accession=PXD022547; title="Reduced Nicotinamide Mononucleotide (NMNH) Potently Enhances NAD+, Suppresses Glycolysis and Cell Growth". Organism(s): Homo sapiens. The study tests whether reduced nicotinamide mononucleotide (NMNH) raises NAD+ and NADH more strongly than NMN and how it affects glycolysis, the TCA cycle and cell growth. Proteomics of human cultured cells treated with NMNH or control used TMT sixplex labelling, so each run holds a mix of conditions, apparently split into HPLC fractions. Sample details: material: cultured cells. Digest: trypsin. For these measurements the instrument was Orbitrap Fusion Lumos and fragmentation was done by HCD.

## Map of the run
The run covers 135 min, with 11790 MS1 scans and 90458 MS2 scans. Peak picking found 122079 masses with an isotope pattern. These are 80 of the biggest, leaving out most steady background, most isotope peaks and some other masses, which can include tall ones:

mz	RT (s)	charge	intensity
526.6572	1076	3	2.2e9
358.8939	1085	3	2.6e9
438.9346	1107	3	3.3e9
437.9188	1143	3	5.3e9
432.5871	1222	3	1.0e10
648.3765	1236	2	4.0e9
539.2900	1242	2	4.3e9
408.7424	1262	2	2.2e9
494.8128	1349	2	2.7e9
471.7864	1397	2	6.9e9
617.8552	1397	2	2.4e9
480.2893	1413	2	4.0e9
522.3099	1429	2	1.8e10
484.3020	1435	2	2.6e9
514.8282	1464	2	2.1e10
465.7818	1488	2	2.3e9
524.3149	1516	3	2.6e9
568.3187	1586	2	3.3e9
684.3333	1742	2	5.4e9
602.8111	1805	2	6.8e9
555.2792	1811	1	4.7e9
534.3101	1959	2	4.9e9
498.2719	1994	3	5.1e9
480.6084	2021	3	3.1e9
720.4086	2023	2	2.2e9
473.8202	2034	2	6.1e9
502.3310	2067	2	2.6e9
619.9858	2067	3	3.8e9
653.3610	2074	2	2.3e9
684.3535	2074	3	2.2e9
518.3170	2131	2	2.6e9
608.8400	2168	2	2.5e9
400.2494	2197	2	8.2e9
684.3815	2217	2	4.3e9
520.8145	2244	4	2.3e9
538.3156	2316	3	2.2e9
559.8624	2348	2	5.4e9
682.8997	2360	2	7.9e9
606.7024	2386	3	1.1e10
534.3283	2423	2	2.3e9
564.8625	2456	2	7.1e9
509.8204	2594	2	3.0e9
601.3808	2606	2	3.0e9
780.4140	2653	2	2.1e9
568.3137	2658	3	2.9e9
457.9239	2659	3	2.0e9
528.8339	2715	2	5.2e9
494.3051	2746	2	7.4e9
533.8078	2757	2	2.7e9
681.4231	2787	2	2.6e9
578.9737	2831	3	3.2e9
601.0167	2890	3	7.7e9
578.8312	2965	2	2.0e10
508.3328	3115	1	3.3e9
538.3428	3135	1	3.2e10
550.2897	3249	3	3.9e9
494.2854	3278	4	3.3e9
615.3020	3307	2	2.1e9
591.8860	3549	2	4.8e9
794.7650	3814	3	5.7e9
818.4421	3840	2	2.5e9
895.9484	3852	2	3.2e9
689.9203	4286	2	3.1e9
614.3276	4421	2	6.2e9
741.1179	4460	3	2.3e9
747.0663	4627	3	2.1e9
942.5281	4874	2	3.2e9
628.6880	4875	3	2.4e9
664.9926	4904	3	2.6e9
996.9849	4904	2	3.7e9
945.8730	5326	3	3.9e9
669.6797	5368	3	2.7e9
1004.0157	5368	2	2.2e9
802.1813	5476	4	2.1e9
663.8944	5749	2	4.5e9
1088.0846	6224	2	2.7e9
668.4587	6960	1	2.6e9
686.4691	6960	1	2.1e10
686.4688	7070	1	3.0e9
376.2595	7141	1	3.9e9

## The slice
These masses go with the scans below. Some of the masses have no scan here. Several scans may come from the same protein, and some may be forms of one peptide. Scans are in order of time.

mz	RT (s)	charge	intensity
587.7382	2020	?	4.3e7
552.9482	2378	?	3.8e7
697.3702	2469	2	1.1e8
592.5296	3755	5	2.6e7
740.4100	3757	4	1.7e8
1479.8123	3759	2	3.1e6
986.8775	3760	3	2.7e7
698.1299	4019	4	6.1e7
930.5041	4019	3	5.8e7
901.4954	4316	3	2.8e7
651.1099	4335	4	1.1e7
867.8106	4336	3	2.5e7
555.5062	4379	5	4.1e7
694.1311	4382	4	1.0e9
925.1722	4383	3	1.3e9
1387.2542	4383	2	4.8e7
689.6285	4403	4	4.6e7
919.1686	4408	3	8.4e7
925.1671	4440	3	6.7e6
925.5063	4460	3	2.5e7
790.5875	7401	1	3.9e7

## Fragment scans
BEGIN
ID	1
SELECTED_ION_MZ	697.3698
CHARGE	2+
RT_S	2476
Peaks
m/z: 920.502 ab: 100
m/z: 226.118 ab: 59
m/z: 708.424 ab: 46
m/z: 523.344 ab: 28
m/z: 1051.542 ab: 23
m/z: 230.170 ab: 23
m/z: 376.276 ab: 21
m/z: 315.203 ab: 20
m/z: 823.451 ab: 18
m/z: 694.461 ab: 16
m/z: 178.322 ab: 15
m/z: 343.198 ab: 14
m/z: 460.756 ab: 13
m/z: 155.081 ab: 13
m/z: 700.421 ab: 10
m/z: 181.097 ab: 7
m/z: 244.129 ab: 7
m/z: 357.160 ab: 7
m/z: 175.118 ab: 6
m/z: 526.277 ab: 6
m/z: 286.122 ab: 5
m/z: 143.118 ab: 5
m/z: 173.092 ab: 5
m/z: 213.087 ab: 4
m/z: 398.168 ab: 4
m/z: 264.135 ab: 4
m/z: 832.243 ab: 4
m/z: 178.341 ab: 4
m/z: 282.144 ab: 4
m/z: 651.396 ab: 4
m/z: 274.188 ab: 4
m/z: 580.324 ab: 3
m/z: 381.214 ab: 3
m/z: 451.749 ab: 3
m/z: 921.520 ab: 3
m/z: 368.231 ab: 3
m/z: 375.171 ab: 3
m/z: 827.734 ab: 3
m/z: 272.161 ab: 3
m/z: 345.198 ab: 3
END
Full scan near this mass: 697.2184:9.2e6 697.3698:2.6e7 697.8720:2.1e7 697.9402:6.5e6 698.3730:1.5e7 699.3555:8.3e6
Peptide: ATAVMPDGQFK[TMT6plex]
Confidence: 99%
Source protein: Peroxiredoxin-1 (PRDX1, Q06830)
Ions assigned: 155.081 -> b2-H2O, 173.092 -> b2, 213.087 -> internal PD, 226.118 -> b3-H2O, 230.170 -> tag ion, 244.129 -> b3, 272.161 -> internal TAV, 315.203 -> a4, 343.198 -> b4, 376.276 -> y1, 398.168 -> internal PDGQ, 451.749 -> y6-H2O²⁺, 460.756 -> y6²⁺, 523.344 -> y2, 526.277 -> y7²⁺, 651.396 -> y3, 708.424 -> y4, 823.451 -> y5, 920.502 -> y6, 1051.542 -> y7

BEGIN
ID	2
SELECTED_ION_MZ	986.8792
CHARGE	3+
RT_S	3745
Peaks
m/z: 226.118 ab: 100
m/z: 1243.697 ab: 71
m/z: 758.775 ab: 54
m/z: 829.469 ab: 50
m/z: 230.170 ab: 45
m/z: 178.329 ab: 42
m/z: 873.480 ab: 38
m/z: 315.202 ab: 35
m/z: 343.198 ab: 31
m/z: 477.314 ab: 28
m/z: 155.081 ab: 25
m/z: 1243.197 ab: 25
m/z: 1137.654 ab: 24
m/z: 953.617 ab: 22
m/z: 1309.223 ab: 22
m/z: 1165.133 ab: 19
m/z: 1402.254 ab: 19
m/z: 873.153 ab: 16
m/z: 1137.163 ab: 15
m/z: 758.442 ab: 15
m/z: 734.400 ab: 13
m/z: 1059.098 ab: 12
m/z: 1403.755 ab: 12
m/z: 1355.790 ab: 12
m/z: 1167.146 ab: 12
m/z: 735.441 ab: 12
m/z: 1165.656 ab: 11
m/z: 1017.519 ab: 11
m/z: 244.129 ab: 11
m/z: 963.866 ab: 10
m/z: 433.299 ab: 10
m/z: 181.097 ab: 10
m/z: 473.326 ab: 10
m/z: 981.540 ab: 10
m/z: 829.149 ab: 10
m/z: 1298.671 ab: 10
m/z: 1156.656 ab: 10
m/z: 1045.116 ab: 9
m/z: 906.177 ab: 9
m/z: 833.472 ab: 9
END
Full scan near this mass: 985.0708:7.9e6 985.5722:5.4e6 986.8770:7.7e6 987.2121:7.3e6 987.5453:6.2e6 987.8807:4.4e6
Relative to scan 1, the neutral mass is about 1564.89 Da heavier. The peaks in common include that scan's b3 and b4. Shifted by that mass, divided by the ion's charge: that scan's y6²⁺ to 1243.197 (y16²⁺ here).
Peptide: ATAVMPDGQFK[TMT6plex]DISLSDYK[TMT6plex]GK[TMT6plex]
Confidence: 90%
Source protein: Peroxiredoxin-1 (PRDX1, Q06830)
Ions assigned: 155.081 -> b2-H2O, 226.118 -> b3-H2O, 230.170 -> tag ion, 244.129 -> b3, 315.202 -> a4, 343.198 -> b4, 433.299 -> y2, 477.314 -> y4²⁺, 953.617 -> y4, 1137.163 -> y14²⁺, 1137.654 -> y6-H2O, 1243.197 -> y16²⁺, 1243.697 -> y16²⁺ isotope, 1355.790 -> y8

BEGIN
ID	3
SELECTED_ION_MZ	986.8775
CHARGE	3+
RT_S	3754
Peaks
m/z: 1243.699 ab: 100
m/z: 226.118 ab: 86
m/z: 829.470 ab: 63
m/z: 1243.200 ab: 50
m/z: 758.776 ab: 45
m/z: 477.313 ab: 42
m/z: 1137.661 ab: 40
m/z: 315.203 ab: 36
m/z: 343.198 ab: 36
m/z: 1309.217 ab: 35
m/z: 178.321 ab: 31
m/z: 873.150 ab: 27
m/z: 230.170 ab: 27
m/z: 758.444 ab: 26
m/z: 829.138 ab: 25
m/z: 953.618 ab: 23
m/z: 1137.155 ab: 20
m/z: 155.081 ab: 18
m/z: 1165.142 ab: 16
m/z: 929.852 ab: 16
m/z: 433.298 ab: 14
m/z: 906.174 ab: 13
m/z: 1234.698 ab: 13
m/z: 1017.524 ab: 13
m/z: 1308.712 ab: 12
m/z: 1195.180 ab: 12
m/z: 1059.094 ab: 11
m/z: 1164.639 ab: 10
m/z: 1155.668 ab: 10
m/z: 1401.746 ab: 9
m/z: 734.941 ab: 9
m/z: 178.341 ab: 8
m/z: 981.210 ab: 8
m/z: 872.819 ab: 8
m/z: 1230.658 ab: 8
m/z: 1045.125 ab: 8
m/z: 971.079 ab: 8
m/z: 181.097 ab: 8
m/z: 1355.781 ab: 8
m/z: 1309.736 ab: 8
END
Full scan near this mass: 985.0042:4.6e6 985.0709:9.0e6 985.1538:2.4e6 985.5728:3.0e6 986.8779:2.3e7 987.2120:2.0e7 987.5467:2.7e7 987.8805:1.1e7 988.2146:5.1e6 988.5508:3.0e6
Same precursor as scan 2 and at about the same time. Shared peaks include scan 2's b4, y2, y4, y4²⁺, y8, y14²⁺ and y16²⁺.
Peptide: ATAVMPDGQFK[TMT6plex]DISLSDYK[TMT6plex]GK[TMT6plex]
Confidence: 90%
Source protein: Peroxiredoxin-1 (PRDX1, Q06830)
Ions assigned: 155.081 -> b2-H2O, 226.118 -> b3-H2O, 230.170 -> tag ion, 315.203 -> a4, 343.198 -> b4, 433.298 -> y2, 477.313 -> y4²⁺, 734.941 -> y9²⁺, 953.618 -> y4, 971.079 -> y11²⁺, 981.210 -> precursor-NH3³⁺, 1137.155 -> y14²⁺, 1137.661 -> y6-H2O, 1155.668 -> y6, 1234.698 -> y16-NH3²⁺, 1243.200 -> y16²⁺, 1243.699 -> y16²⁺ isotope, 1308.712 -> y17²⁺, 1309.217 -> y17²⁺ isotope, 1355.781 -> y8

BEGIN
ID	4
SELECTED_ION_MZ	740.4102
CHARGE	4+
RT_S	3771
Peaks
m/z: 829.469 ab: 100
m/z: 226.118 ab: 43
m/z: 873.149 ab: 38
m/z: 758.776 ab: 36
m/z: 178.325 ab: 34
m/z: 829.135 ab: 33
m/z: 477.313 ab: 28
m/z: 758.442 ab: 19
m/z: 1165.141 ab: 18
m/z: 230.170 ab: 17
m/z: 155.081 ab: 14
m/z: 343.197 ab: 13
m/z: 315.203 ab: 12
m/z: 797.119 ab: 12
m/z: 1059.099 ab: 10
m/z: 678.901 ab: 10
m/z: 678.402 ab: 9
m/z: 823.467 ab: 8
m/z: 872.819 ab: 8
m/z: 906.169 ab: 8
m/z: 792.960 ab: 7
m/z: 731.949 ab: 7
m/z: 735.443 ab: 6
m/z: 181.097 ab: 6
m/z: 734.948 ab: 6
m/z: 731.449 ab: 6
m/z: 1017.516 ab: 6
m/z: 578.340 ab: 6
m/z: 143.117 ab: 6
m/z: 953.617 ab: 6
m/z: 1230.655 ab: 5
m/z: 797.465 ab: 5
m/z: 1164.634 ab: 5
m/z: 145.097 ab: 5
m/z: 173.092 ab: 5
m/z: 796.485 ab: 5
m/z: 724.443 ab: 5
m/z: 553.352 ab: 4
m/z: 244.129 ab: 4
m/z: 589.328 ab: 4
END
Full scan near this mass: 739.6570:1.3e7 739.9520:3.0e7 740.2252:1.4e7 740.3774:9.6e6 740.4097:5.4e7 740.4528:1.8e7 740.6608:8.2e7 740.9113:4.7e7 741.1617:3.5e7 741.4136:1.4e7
Same neutral mass as scan 3, at another charge and at about the same time. Recurring here: that scan's b4, y4, y4²⁺ and y9²⁺.
Peptide: ATAVMPDGQFK[TMT6plex]DISLSDYK[TMT6plex]GK[TMT6plex]
Confidence: 90%
Source protein: Peroxiredoxin-1 (PRDX1, Q06830)
Ions assigned: 145.097 -> a2, 155.081 -> b2-H2O, 173.092 -> b2, 226.118 -> b3-H2O, 230.170 -> tag ion, 244.129 -> b3, 315.203 -> a4, 343.197 -> b4, 477.313 -> y4²⁺, 578.340 -> y6²⁺, 678.402 -> y8²⁺, 678.901 -> y8²⁺ isotope, 734.948 -> y9²⁺, 735.443 -> y9²⁺ isotope, 758.442 -> y14³⁺, 758.776 -> y14³⁺ isotope, 829.135 -> y16³⁺, 872.819 -> y17³⁺, 953.617 -> y4

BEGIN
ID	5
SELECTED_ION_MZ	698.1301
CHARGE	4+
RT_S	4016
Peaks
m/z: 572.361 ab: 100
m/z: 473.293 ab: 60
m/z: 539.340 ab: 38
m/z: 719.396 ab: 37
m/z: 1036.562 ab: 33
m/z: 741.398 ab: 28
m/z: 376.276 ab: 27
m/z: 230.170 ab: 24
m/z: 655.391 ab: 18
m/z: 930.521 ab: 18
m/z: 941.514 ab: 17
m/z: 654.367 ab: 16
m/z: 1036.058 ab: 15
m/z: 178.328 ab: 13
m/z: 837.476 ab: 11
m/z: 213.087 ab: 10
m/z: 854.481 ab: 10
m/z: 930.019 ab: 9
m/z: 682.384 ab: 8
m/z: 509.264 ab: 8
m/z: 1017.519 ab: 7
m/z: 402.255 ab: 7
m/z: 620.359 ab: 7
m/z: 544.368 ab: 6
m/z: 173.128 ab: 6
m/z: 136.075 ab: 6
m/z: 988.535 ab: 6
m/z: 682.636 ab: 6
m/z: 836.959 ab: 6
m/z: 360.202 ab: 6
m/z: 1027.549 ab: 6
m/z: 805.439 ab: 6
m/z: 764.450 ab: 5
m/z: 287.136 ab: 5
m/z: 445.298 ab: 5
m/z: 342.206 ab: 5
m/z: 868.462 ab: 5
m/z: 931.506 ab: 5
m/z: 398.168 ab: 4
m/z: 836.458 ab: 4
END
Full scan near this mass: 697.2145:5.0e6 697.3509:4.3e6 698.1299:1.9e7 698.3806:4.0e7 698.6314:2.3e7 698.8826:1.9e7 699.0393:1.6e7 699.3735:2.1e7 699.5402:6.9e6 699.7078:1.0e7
Peptide: [TMT6plex]-ATAVM[Oxidation]PDGQFK[TMT6plex]DISLSDYK[TMT6plex]
Confidence: 99%
Source protein: Peroxiredoxin-1 (PRDX1, Q06830)
Ions assigned: 136.075 -> imm(Y), 213.087 -> internal PD, 230.170 -> tag ion, 376.276 -> y1, 398.168 -> internal PDGQ, 402.255 -> b2, 445.298 -> a3, 473.293 -> b3, 539.340 -> y2, 544.368 -> a4, 572.361 -> b4, 620.359 -> internal FK[TMT6plex]D, 654.367 -> y3, 719.396 -> b5, 741.398 -> y4, 837.476 -> y10²⁺, 854.481 -> y5, 868.462 -> b12²⁺, 930.019 -> y12²⁺, 930.521 -> y12²⁺ isotope, 941.514 -> y6, 1027.549 -> y14-NH3²⁺, 1036.058 -> y14²⁺, 1036.562 -> y14²⁺ isotope

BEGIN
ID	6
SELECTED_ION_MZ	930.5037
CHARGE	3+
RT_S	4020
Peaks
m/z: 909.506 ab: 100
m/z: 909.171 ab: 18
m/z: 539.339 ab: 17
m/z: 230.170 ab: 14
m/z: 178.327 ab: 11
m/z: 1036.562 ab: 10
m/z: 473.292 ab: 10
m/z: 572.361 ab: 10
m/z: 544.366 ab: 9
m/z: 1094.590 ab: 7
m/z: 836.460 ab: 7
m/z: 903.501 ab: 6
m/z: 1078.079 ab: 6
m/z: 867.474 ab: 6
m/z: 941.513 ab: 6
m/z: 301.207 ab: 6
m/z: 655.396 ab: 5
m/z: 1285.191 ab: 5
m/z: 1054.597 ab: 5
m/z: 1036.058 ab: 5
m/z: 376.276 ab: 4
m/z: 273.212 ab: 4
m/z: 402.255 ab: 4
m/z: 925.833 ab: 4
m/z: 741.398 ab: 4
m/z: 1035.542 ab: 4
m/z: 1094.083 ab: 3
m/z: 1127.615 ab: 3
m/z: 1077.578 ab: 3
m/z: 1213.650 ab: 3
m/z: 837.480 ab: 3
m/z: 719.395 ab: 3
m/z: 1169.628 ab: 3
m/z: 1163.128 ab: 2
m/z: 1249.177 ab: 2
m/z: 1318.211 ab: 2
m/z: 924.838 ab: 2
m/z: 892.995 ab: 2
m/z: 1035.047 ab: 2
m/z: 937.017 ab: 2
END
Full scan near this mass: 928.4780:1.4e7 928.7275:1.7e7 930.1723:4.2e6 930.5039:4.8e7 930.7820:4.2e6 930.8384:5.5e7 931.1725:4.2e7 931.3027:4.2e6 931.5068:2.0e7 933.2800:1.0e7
Same neutral mass as scan 5, in a different charge state and at about the same time. The peaks in common include that scan's b4, b5, y1, y2, y4, y6, y10²⁺ and y14²⁺.
Peptide: [TMT6plex]-ATAVM[Oxidation]PDGQFK[TMT6plex]DISLSDYK[TMT6plex]
Confidence: 99%
Source protein: Peroxiredoxin-1 (PRDX1, Q06830)
Ions assigned: 230.170 -> tag ion, 273.212 -> a1, 301.207 -> b1, 376.276 -> y1, 402.255 -> b2, 473.292 -> b3, 539.339 -> y2, 544.366 -> a4, 572.361 -> b4, 655.396 -> b5-CH4SO, 719.395 -> b5, 741.398 -> y4, 837.480 -> y10²⁺, 867.474 -> b7-CH4SO, 892.995 -> y11-NH3²⁺, 909.171 -> precursor-CH4SO³⁺, 924.838 -> precursor-NH3³⁺, 941.513 -> y6, 1036.058 -> y14²⁺, 1036.562 -> y14²⁺ isotope, 1054.597 -> y7, 1169.628 -> y8

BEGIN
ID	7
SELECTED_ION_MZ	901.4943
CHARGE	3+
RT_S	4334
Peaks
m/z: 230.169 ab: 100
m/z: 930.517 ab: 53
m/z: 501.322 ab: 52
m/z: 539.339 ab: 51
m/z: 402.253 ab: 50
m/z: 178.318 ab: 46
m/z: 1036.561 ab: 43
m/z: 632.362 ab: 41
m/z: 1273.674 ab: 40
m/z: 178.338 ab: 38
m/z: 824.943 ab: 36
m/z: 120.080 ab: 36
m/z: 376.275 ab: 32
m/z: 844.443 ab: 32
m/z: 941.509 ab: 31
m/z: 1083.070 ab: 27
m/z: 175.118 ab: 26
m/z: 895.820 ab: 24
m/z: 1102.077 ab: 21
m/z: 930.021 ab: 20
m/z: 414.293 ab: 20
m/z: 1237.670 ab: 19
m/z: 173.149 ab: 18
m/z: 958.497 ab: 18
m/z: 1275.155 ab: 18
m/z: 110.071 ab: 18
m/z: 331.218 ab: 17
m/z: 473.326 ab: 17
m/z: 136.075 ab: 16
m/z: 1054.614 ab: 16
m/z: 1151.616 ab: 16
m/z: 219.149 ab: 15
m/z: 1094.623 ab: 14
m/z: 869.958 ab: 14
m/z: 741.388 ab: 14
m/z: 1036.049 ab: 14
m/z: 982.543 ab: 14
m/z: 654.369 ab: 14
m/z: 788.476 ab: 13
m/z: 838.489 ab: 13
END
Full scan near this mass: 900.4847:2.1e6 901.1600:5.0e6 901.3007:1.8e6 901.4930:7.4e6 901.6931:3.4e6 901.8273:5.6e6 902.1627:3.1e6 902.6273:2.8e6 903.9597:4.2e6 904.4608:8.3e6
Against scan 6, the neutral mass is about 87.03 Da lighter. Shared peaks include that scan's y1, y2, y4, y6, y7 and y14²⁺. Moved by the same mass: scan 6's b5 to 632.362 (b4 here).
Peptide: [TMT6plex]-TAVMPDGQFK[TMT6plex]DISLSDYK[TMT6plex]
Confidence: 99%
Source protein: Peroxiredoxin-1 (PRDX1, Q06830)
Ions assigned: 120.080 -> imm(F), 136.075 -> imm(Y), 230.169 -> tag ion, 331.218 -> b1, 376.275 -> y1, 402.253 -> b2, 473.326 -> a3, 501.322 -> b3, 539.339 -> y2, 632.362 -> b4, 654.369 -> y3, 741.388 -> y4, 824.943 -> b11²⁺, 844.443 -> b6, 895.820 -> precursor-NH3³⁺, 930.021 -> y12²⁺, 941.509 -> y6, 1036.049 -> y14²⁺, 1054.614 -> y7, 1151.616 -> y8-H2O

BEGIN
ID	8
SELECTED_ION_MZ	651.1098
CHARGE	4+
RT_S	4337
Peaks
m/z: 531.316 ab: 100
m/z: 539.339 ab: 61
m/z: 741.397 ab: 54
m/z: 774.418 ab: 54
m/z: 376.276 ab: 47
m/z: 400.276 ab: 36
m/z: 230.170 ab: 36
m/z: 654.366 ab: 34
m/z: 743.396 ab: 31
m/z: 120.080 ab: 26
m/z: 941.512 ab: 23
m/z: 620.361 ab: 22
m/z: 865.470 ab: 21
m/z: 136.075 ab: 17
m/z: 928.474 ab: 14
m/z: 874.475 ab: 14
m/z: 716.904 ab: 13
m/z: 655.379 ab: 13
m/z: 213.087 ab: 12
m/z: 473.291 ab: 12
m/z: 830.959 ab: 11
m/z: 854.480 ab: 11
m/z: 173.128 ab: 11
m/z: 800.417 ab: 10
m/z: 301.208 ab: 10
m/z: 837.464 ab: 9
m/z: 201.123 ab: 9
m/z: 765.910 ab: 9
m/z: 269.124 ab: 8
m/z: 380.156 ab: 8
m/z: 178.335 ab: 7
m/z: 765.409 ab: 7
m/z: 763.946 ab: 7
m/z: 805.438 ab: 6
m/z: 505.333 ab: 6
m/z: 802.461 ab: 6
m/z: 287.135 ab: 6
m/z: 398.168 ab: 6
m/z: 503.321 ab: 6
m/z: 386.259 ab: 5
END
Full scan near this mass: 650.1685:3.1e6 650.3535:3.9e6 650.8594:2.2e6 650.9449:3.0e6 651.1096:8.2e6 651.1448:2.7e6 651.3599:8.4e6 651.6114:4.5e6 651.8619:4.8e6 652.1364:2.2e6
Relative to scan 7, the neutral mass is about 101.05 Da lighter. Recurring here: scan 7's y1, y2, y3, y4 and y6. Moved by the same mass, divided by the ion's charge: that scan's b2 to 301.208 (b1 here), b3 to 400.276 (b2 here), b4 to 531.316 (b3 here), b6 to 743.396 (b5 here), b11²⁺ to 774.418 (b10²⁺ here).
Peptide: [TMT6plex]-AVMPDGQFK[TMT6plex]DISLSDYK[TMT6plex]
Confidence: 99%
Source protein: Peroxiredoxin-1 (PRDX1, Q06830)
Ions assigned: 120.080 -> imm(F), 136.075 -> imm(Y), 173.128 -> internal IS-CO, 201.123 -> internal IS, 213.087 -> internal PD, 230.170 -> tag ion, 301.208 -> b1, 376.276 -> y1, 398.168 -> internal PDGQ, 400.276 -> b2, 473.291 -> internal K[TMT6plex]D, 503.321 -> a3, 505.333 -> internal FK[TMT6plex], 531.316 -> b3, 539.339 -> y2, 620.361 -> internal FK[TMT6plex]D, 654.366 -> y3, 716.904 -> b9²⁺, 741.397 -> y4, 743.396 -> b5, 763.946 -> y9²⁺, 765.409 -> b10-H2O²⁺, 765.910 -> b10-NH3²⁺, 774.418 -> b10²⁺, 800.417 -> b6, 830.959 -> b11²⁺, 854.480 -> y5, 865.470 -> b12-H2O²⁺, 874.475 -> b12²⁺, 928.474 -> b7, 941.512 -> y6

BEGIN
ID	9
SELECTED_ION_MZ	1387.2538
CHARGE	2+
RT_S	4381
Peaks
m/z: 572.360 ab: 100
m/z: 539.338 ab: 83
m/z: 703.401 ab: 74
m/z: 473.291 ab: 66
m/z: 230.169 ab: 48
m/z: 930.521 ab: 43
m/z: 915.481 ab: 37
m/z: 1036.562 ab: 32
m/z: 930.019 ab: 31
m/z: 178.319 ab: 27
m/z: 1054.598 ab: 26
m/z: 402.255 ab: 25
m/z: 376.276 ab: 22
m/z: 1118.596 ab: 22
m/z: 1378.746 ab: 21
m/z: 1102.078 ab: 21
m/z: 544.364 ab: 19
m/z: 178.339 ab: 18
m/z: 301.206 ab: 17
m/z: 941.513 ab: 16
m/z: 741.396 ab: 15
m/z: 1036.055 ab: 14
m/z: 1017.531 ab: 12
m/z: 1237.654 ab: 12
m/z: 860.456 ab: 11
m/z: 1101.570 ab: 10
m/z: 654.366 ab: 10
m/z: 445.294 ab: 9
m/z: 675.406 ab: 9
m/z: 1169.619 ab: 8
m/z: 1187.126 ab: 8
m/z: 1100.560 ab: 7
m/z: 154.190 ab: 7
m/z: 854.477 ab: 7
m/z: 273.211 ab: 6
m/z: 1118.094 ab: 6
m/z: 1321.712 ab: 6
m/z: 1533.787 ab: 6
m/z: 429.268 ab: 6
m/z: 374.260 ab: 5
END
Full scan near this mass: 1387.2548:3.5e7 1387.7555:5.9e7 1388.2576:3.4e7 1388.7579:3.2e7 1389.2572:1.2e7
Relative to scan 6, this peptide measures about 16.00 Da lighter. Recurring here: scan 6's b4, y1, y2, y4, y6, y7, y8 and y14²⁺. Moved by the same mass: that scan's b5 to 703.401.
Peptide: [TMT6plex]-ATAVMPDGQFK[TMT6plex]DISLSDYK[TMT6plex]
Confidence: 99%
Source protein: Peroxiredoxin-1 (PRDX1, Q06830)
Ions assigned: 230.169 -> tag ion, 273.211 -> a1, 301.206 -> b1, 374.260 -> a2, 376.276 -> y1, 402.255 -> b2, 445.294 -> a3, 473.291 -> b3, 539.338 -> y2, 544.364 -> a4, 572.360 -> b4, 654.366 -> y3, 675.406 -> a5, 703.401 -> b5, 741.396 -> y4, 854.477 -> y5, 860.456 -> b12²⁺, 915.481 -> b7, 930.019 -> y12²⁺, 930.521 -> y12²⁺ isotope, 941.513 -> y6, 1036.055 -> y14²⁺, 1036.562 -> y14²⁺ isotope, 1054.598 -> y7, 1100.560 -> b9, 1101.570 -> y15²⁺, 1102.078 -> y15²⁺ isotope, 1118.094 -> b17²⁺, 1169.619 -> y8, 1378.746 -> precursor-NH3²⁺

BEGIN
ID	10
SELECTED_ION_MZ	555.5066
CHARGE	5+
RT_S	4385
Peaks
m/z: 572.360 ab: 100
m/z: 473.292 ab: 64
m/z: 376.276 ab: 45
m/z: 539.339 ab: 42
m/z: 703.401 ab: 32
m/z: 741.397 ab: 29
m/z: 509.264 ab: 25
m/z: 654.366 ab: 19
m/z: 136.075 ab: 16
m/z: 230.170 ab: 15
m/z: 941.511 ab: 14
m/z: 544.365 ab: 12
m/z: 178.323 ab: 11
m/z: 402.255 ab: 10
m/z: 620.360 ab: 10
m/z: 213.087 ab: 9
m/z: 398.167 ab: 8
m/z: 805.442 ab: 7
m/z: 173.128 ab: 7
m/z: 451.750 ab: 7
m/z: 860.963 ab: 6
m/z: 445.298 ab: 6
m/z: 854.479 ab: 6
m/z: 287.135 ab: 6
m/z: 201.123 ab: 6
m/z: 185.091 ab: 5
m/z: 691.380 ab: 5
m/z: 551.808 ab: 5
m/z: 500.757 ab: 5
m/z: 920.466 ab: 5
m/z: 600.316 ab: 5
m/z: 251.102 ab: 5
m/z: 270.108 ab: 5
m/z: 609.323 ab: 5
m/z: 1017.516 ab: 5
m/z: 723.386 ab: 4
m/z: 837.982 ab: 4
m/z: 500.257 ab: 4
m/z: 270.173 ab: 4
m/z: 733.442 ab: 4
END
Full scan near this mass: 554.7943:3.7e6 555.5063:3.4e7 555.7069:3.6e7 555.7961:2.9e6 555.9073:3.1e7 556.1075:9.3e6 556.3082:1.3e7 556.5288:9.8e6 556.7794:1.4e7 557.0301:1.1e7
The same neutral mass as scan 9, in a different charge state and at about the same time. Recurring here: that scan's b4, b5, y1, y2, y3, y4, y5 and y6.
Peptide: [TMT6plex]-ATAVMPDGQFK[TMT6plex]DISLSDYK[TMT6plex]
Confidence: 99%
Source protein: Peroxiredoxin-1 (PRDX1, Q06830)
Ions assigned: 136.075 -> imm(Y), 173.128 -> internal IS-CO, 185.091 -> internal PD-CO, 201.123 -> internal IS, 213.087 -> internal PD, 230.170 -> tag ion, 270.108 -> internal PDG, 270.173 -> y2²⁺, 376.276 -> y1, 398.167 -> internal PDGQ, 402.255 -> b2, 445.298 -> a3, 473.292 -> b3, 539.339 -> y2, 544.365 -> a4, 572.360 -> b4, 620.360 -> internal FK[TMT6plex]D, 654.366 -> y3, 703.401 -> b5, 723.386 -> y4-H2O, 733.442 -> internal FK[TMT6plex]DI, 741.397 -> y4, 854.479 -> y5, 941.511 -> y6

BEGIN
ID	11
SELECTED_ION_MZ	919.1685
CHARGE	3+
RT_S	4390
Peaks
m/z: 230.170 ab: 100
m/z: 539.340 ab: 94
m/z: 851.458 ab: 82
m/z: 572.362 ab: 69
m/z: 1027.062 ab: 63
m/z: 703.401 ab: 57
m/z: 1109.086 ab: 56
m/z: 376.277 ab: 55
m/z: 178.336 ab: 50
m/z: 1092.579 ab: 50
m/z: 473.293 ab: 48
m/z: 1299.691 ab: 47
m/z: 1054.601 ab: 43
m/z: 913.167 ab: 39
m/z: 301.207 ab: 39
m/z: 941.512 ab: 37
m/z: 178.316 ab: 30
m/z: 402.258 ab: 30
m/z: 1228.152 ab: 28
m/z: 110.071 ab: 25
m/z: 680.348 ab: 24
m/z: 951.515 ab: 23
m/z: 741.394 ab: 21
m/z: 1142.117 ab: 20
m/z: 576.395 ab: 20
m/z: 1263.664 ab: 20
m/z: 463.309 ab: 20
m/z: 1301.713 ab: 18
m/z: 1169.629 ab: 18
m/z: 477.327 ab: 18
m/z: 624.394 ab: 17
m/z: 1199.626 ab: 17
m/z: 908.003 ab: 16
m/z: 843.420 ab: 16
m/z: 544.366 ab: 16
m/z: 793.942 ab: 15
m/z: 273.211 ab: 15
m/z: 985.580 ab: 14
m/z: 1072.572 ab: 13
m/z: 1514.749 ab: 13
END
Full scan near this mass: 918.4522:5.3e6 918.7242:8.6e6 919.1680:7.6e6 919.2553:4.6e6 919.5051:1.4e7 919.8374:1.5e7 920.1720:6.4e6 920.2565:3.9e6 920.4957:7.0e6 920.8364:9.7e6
Relative to scan 9, this peptide measures about 18.01 Da lighter. The peaks in common include that scan's b4, b5, y1, y2, y4, y6, y7 and y8. Moved by the same mass, divided by the ion's charge: that scan's b12²⁺ to 851.458, b17²⁺ to 1109.086, y14²⁺ to 1027.062, y15²⁺ to 1092.579.
Peptide: [TMT6plex]-ATAVMPD[Dehydrated]GQFK[TMT6plex]DISLSDYK[TMT6plex]
Confidence: 80%
Source protein: Peroxiredoxin-1 (PRDX1, Q06830), if the peptide is right
Ions assigned: 230.170 -> tag ion, 273.211 -> a1, 301.207 -> b1, 376.277 -> y1, 402.258 -> b2, 473.293 -> b3, 539.340 -> y2, 544.366 -> a4, 572.362 -> b4, 703.401 -> b5, 741.394 -> y4, 793.942 -> b11²⁺, 851.458 -> b12²⁺, 908.003 -> b13²⁺, 913.167 -> precursor-H2O³⁺, 941.512 -> y6, 951.515 -> b14²⁺, 1027.062 -> y14²⁺, 1054.601 -> y7, 1092.579 -> y15²⁺, 1109.086 -> b17²⁺, 1142.117 -> y16²⁺, 1169.629 -> y8, 1228.152 -> y18²⁺

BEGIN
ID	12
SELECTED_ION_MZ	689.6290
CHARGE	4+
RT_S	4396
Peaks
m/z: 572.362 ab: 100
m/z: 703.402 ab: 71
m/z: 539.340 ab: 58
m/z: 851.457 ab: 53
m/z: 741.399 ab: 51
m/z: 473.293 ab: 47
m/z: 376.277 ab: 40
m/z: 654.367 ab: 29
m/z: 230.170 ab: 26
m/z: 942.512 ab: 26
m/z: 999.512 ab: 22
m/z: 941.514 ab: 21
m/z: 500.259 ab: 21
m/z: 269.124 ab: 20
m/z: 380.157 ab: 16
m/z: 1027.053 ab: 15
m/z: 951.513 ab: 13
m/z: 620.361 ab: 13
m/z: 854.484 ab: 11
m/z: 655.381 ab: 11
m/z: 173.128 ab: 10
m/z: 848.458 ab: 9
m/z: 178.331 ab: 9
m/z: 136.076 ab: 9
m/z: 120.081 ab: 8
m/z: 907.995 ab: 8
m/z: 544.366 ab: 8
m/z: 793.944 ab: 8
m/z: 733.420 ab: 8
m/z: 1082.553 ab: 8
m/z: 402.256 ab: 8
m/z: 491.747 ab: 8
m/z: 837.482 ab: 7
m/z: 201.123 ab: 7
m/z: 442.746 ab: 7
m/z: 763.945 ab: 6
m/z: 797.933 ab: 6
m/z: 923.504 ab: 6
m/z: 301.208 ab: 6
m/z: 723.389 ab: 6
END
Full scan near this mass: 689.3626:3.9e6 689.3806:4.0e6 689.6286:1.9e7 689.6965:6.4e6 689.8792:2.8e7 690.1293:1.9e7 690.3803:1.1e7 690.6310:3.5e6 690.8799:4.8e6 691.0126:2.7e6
Against scan 9, this peptide measures about 18.01 Da lighter. Shared peaks include that scan's b4, b5, y1, y2, y3, y4, y5 and y6. Moved by the same mass, divided by the ion's charge: that scan's b9 to 1082.553, b12²⁺ to 851.457, y14²⁺ to 1027.053.
Peptide: [TMT6plex]-ATAVMPD[Dehydrated]GQFK[TMT6plex]DISLSDYK[TMT6plex]
Confidence: 85%
Source protein: Peroxiredoxin-1 (PRDX1, Q06830)
Ions assigned: 120.081 -> imm(F), 136.076 -> imm(Y), 173.128 -> internal IS-CO, 201.123 -> internal IS, 230.170 -> tag ion, 301.208 -> b1, 376.277 -> y1, 380.157 -> internal PD[Dehydrated]GQ, 402.256 -> b2, 473.293 -> b3, 539.340 -> y2, 544.366 -> a4, 572.362 -> b4, 620.361 -> internal FK[TMT6plex]D, 654.367 -> y3, 703.402 -> b5, 723.389 -> y4-H2O, 741.399 -> y4, 763.945 -> y9²⁺, 793.944 -> b11²⁺, 837.482 -> y10²⁺, 851.457 -> b12²⁺, 854.484 -> y5, 907.995 -> b13²⁺, 923.504 -> y6-H2O, 941.514 -> y6, 942.512 -> b14-H2O²⁺, 951.513 -> b14²⁺, 1027.053 -> y14²⁺, 1082.553 -> b9

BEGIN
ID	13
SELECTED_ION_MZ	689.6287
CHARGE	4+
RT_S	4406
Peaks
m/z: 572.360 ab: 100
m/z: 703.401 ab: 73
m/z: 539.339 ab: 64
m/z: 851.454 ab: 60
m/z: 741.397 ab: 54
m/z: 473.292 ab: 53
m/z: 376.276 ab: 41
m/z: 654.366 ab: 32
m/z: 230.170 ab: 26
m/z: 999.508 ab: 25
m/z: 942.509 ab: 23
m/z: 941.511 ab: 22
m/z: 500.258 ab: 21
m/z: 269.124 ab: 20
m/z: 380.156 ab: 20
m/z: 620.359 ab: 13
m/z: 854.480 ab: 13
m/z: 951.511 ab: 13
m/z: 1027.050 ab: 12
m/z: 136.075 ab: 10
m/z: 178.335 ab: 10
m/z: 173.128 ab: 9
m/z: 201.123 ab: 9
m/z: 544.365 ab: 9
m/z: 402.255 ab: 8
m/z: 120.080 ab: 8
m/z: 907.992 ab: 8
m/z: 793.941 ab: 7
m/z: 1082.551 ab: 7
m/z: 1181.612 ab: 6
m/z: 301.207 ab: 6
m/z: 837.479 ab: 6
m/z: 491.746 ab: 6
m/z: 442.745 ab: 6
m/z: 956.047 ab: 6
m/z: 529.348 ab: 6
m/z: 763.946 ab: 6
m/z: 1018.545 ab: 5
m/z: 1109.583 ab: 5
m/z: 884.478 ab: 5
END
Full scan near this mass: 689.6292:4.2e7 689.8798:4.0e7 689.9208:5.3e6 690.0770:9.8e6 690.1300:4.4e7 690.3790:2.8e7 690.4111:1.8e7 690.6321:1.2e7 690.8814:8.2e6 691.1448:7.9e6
The same precursor as scan 12 and at about the same time. Shared peaks include scan 12's y2, y3, y4, y5, y6, y9²⁺, y10²⁺ and y14²⁺.
Peptide: [TMT6plex]-ATAVMPD[Dehydrated]GQFK[TMT6plex]DISLSDYK[TMT6plex]
Confidence: 85%
Source protein: Peroxiredoxin-1 (PRDX1, Q06830)
Ions assigned: 120.080 -> imm(F), 136.075 -> imm(Y), 173.128 -> internal IS-CO, 201.123 -> internal IS, 230.170 -> tag ion, 301.207 -> b1, 376.276 -> y1, 380.156 -> internal PD[Dehydrated]GQ, 402.255 -> b2, 473.292 -> b3, 539.339 -> y2, 544.365 -> a4, 572.360 -> b4, 620.359 -> internal FK[TMT6plex]D, 654.366 -> y3, 703.401 -> b5, 741.397 -> y4, 763.946 -> y9²⁺, 793.941 -> b11²⁺, 837.479 -> y10²⁺, 851.454 -> b12²⁺, 854.480 -> y5, 884.478 -> internal PD[Dehydrated]GQFK[TMT6plex], 907.992 -> b13²⁺, 941.511 -> y6, 942.509 -> b14-H2O²⁺, 951.511 -> b14²⁺, 1018.545 -> y14-NH3²⁺, 1027.050 -> y14²⁺, 1082.551 -> b9, 1181.612 -> b18-H2O²⁺

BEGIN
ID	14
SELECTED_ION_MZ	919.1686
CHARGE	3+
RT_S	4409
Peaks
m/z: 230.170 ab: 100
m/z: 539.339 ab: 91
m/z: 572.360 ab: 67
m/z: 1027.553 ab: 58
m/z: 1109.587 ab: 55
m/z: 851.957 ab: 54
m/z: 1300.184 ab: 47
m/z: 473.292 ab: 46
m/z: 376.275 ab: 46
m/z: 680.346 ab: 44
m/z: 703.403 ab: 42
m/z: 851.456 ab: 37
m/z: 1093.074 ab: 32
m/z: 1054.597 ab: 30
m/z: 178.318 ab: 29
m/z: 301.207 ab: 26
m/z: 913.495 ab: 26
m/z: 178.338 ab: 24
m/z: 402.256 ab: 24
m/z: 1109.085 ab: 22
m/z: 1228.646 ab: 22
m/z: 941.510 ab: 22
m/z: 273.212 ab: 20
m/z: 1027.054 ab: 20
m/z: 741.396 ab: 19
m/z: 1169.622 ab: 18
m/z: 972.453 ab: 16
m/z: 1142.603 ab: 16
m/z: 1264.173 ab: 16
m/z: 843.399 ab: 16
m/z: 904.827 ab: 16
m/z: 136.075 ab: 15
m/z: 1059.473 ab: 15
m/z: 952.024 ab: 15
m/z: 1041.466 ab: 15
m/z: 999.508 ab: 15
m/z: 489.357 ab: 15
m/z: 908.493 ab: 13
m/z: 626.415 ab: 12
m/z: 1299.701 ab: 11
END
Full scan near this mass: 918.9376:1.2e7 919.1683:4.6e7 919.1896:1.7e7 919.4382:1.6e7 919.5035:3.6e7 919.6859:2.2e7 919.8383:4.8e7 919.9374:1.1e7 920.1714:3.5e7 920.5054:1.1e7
The same neutral mass as scan 13, in a different charge state and at about the same time. Shared peaks include that scan's b4, b5, b12²⁺, y1, y2, y4, y6 and y14²⁺.
Peptide: [TMT6plex]-ATAVMPD[Dehydrated]GQFK[TMT6plex]DISLSDYK[TMT6plex]
Confidence: 75%
Alternative assignments: [TMT6plex]-ATAVMPDGQFK[TMT6plex]D[Dehydrated]ISLSDYK[TMT6plex], 5%
These differ only in where the modification sits.
Source protein: Peroxiredoxin-1 (PRDX1, Q06830)
Ions assigned (first sequence): 136.075 -> imm(Y), 230.170 -> tag ion, 273.212 -> a1, 301.207 -> b1, 376.275 -> y1, 402.256 -> b2, 473.292 -> b3, 539.339 -> y2, 572.360 -> b4, 703.403 -> b5, 741.396 -> y4, 851.456 -> b12²⁺, 851.957 -> b12²⁺ isotope, 913.495 -> precursor-NH3³⁺, 941.510 -> y6, 1027.054 -> y14²⁺, 1054.597 -> y7, 1109.085 -> b17²⁺, 1109.587 -> b17²⁺ isotope, 1169.622 -> y8

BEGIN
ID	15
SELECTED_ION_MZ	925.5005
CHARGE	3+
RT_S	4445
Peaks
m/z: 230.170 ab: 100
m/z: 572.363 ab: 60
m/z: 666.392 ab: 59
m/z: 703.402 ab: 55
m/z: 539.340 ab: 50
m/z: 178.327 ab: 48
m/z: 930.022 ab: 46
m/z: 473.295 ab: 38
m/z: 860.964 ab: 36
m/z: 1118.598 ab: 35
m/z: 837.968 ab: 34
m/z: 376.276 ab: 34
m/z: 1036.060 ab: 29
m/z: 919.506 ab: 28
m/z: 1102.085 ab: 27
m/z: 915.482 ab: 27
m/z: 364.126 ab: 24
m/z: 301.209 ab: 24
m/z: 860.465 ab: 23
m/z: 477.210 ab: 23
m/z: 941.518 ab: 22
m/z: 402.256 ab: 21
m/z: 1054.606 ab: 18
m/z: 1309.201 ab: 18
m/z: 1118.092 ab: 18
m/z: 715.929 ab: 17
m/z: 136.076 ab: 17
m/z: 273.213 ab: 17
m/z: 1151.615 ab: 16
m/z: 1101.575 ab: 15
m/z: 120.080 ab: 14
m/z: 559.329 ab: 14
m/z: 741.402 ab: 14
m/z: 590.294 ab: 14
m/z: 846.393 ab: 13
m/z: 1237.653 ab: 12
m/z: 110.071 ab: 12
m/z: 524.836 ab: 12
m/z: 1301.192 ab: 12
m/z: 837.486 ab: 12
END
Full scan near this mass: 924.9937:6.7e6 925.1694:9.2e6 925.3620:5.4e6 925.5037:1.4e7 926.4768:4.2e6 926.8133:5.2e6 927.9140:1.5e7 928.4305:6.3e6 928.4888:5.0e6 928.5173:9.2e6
Relative to scan 10, this peptide measures about 0.98 Da heavier. The peaks in common include scan 10's b2, b3, b4, b5, y1, y2, y4 and y6.
Peptide: [TMT6plex]-ATAVMPDGQ[Deamidated]FK[TMT6plex]DISLSDYK[TMT6plex]
Confidence: 60%
Alternative assignments: [TMT6plex]-ATAVMPDGQFK[TMT6plex]DISLSDYK[TMT6plex] with an M+1 precursor, 35%
The extra dalton could be deamidation or an isotope peak.
Source protein: Peroxiredoxin-1 (PRDX1, Q06830)
Ions assigned (first sequence): 120.080 -> imm(F), 136.076 -> imm(Y), 230.170 -> tag ion, 273.213 -> a1, 301.209 -> b1, 376.276 -> y1, 402.256 -> b2, 473.295 -> b3, 539.340 -> y2, 572.363 -> b4, 703.402 -> b5, 741.402 -> y4, 837.486 -> y10²⁺, 860.964 -> b12²⁺, 915.482 -> b7, 919.506 -> precursor-H2O³⁺, 941.518 -> y6, 1054.606 -> y7, 1102.085 -> y15²⁺, 1118.598 -> b17²⁺, 1151.615 -> y16²⁺, 1237.653 -> y18²⁺

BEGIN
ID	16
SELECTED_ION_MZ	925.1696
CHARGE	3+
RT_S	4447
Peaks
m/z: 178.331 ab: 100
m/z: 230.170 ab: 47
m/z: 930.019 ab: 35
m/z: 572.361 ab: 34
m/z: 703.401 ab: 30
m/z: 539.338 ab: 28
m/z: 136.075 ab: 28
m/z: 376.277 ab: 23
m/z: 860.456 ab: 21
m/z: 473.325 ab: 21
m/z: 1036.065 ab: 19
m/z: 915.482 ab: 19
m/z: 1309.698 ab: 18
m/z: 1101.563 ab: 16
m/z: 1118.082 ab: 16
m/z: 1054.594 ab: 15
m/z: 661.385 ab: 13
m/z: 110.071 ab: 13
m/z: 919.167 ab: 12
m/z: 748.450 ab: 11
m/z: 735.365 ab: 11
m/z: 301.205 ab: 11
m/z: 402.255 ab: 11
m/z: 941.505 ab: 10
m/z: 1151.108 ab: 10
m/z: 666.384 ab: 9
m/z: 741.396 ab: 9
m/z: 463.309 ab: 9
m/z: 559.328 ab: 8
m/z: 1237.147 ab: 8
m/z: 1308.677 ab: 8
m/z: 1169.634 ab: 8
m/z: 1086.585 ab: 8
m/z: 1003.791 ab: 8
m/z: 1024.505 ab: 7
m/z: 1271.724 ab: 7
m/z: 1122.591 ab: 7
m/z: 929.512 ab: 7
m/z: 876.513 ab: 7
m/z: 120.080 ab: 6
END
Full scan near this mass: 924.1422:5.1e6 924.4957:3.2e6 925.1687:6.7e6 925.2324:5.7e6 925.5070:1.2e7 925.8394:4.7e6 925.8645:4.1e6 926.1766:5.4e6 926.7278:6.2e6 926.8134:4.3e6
Same neutral mass as scan 9, at another charge. Shared peaks include that scan's y2, y4, y6, y7, y8, y12²⁺, y14²⁺ and y15²⁺.
Peptide: [TMT6plex]-ATAVMPDGQFK[TMT6plex]DISLSDYK[TMT6plex]
Confidence: 99%
Source protein: Peroxiredoxin-1 (PRDX1, Q06830)
Ions assigned: 120.080 -> imm(F), 136.075 -> imm(Y), 230.170 -> tag ion, 301.205 -> b1, 376.277 -> y1, 402.255 -> b2, 539.338 -> y2, 572.361 -> b4, 703.401 -> b5, 741.396 -> y4, 860.456 -> b12²⁺, 915.482 -> b7, 919.167 -> precursor-H2O³⁺, 930.019 -> y12²⁺, 941.505 -> y6, 1036.065 -> y14²⁺, 1054.594 -> y7, 1101.563 -> y15²⁺, 1118.082 -> b17²⁺, 1151.108 -> y16²⁺, 1169.634 -> y8, 1237.147 -> y18²⁺

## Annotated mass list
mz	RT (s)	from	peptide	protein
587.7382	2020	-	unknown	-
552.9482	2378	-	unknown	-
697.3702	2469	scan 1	ATAVMPDGQFK[TMT6plex]	PRDX1
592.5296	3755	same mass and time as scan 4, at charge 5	ATAVMPDGQFK[TMT6plex]DISLSDYK[TMT6plex]GK[TMT6plex]	PRDX1
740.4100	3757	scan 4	ATAVMPDGQFK[TMT6plex]DISLSDYK[TMT6plex]GK[TMT6plex]	PRDX1
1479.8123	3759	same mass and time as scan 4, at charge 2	ATAVMPDGQFK[TMT6plex]DISLSDYK[TMT6plex]GK[TMT6plex]	PRDX1
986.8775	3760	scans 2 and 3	ATAVMPDGQFK[TMT6plex]DISLSDYK[TMT6plex]GK[TMT6plex]	PRDX1
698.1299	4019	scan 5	[TMT6plex]-ATAVM[Oxidation]PDGQFK[TMT6plex]DISLSDYK[TMT6plex]	PRDX1
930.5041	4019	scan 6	[TMT6plex]-ATAVM[Oxidation]PDGQFK[TMT6plex]DISLSDYK[TMT6plex]	PRDX1
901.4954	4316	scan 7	[TMT6plex]-TAVMPDGQFK[TMT6plex]DISLSDYK[TMT6plex]	PRDX1
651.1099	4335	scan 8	[TMT6plex]-AVMPDGQFK[TMT6plex]DISLSDYK[TMT6plex]	PRDX1
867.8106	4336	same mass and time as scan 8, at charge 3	[TMT6plex]-AVMPDGQFK[TMT6plex]DISLSDYK[TMT6plex]	PRDX1
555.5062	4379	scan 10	[TMT6plex]-ATAVMPDGQFK[TMT6plex]DISLSDYK[TMT6plex]	PRDX1
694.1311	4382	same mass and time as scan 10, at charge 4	[TMT6plex]-ATAVMPDGQFK[TMT6plex]DISLSDYK[TMT6plex]	PRDX1
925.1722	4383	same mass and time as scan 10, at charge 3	[TMT6plex]-ATAVMPDGQFK[TMT6plex]DISLSDYK[TMT6plex]	PRDX1
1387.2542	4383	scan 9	[TMT6plex]-ATAVMPDGQFK[TMT6plex]DISLSDYK[TMT6plex]	PRDX1
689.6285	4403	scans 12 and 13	[TMT6plex]-ATAVMPD[Dehydrated]GQFK[TMT6plex]DISLSDYK[TMT6plex]	PRDX1
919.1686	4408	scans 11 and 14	[TMT6plex]-ATAVMPD[Dehydrated]GQFK[TMT6plex]DISLSDYK[TMT6plex] (uncertain)	PRDX1, if the peptide is right
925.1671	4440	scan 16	[TMT6plex]-ATAVMPDGQFK[TMT6plex]DISLSDYK[TMT6plex]	PRDX1
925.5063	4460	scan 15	[TMT6plex]-ATAVMPDGQ[Deamidated]FK[TMT6plex]DISLSDYK[TMT6plex] (uncertain)	PRDX1
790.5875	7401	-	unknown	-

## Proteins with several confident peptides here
- Scans 1, 2, 3, 4, 5, 6, 7, 8, 9, 10, 12, 13, 14, 15 and 16: 5 peptides of Peroxiredoxin-1 (PRDX1, Q06830). These scans cover residues 17-37 of its 199 residues. Scan 11 may belong here too.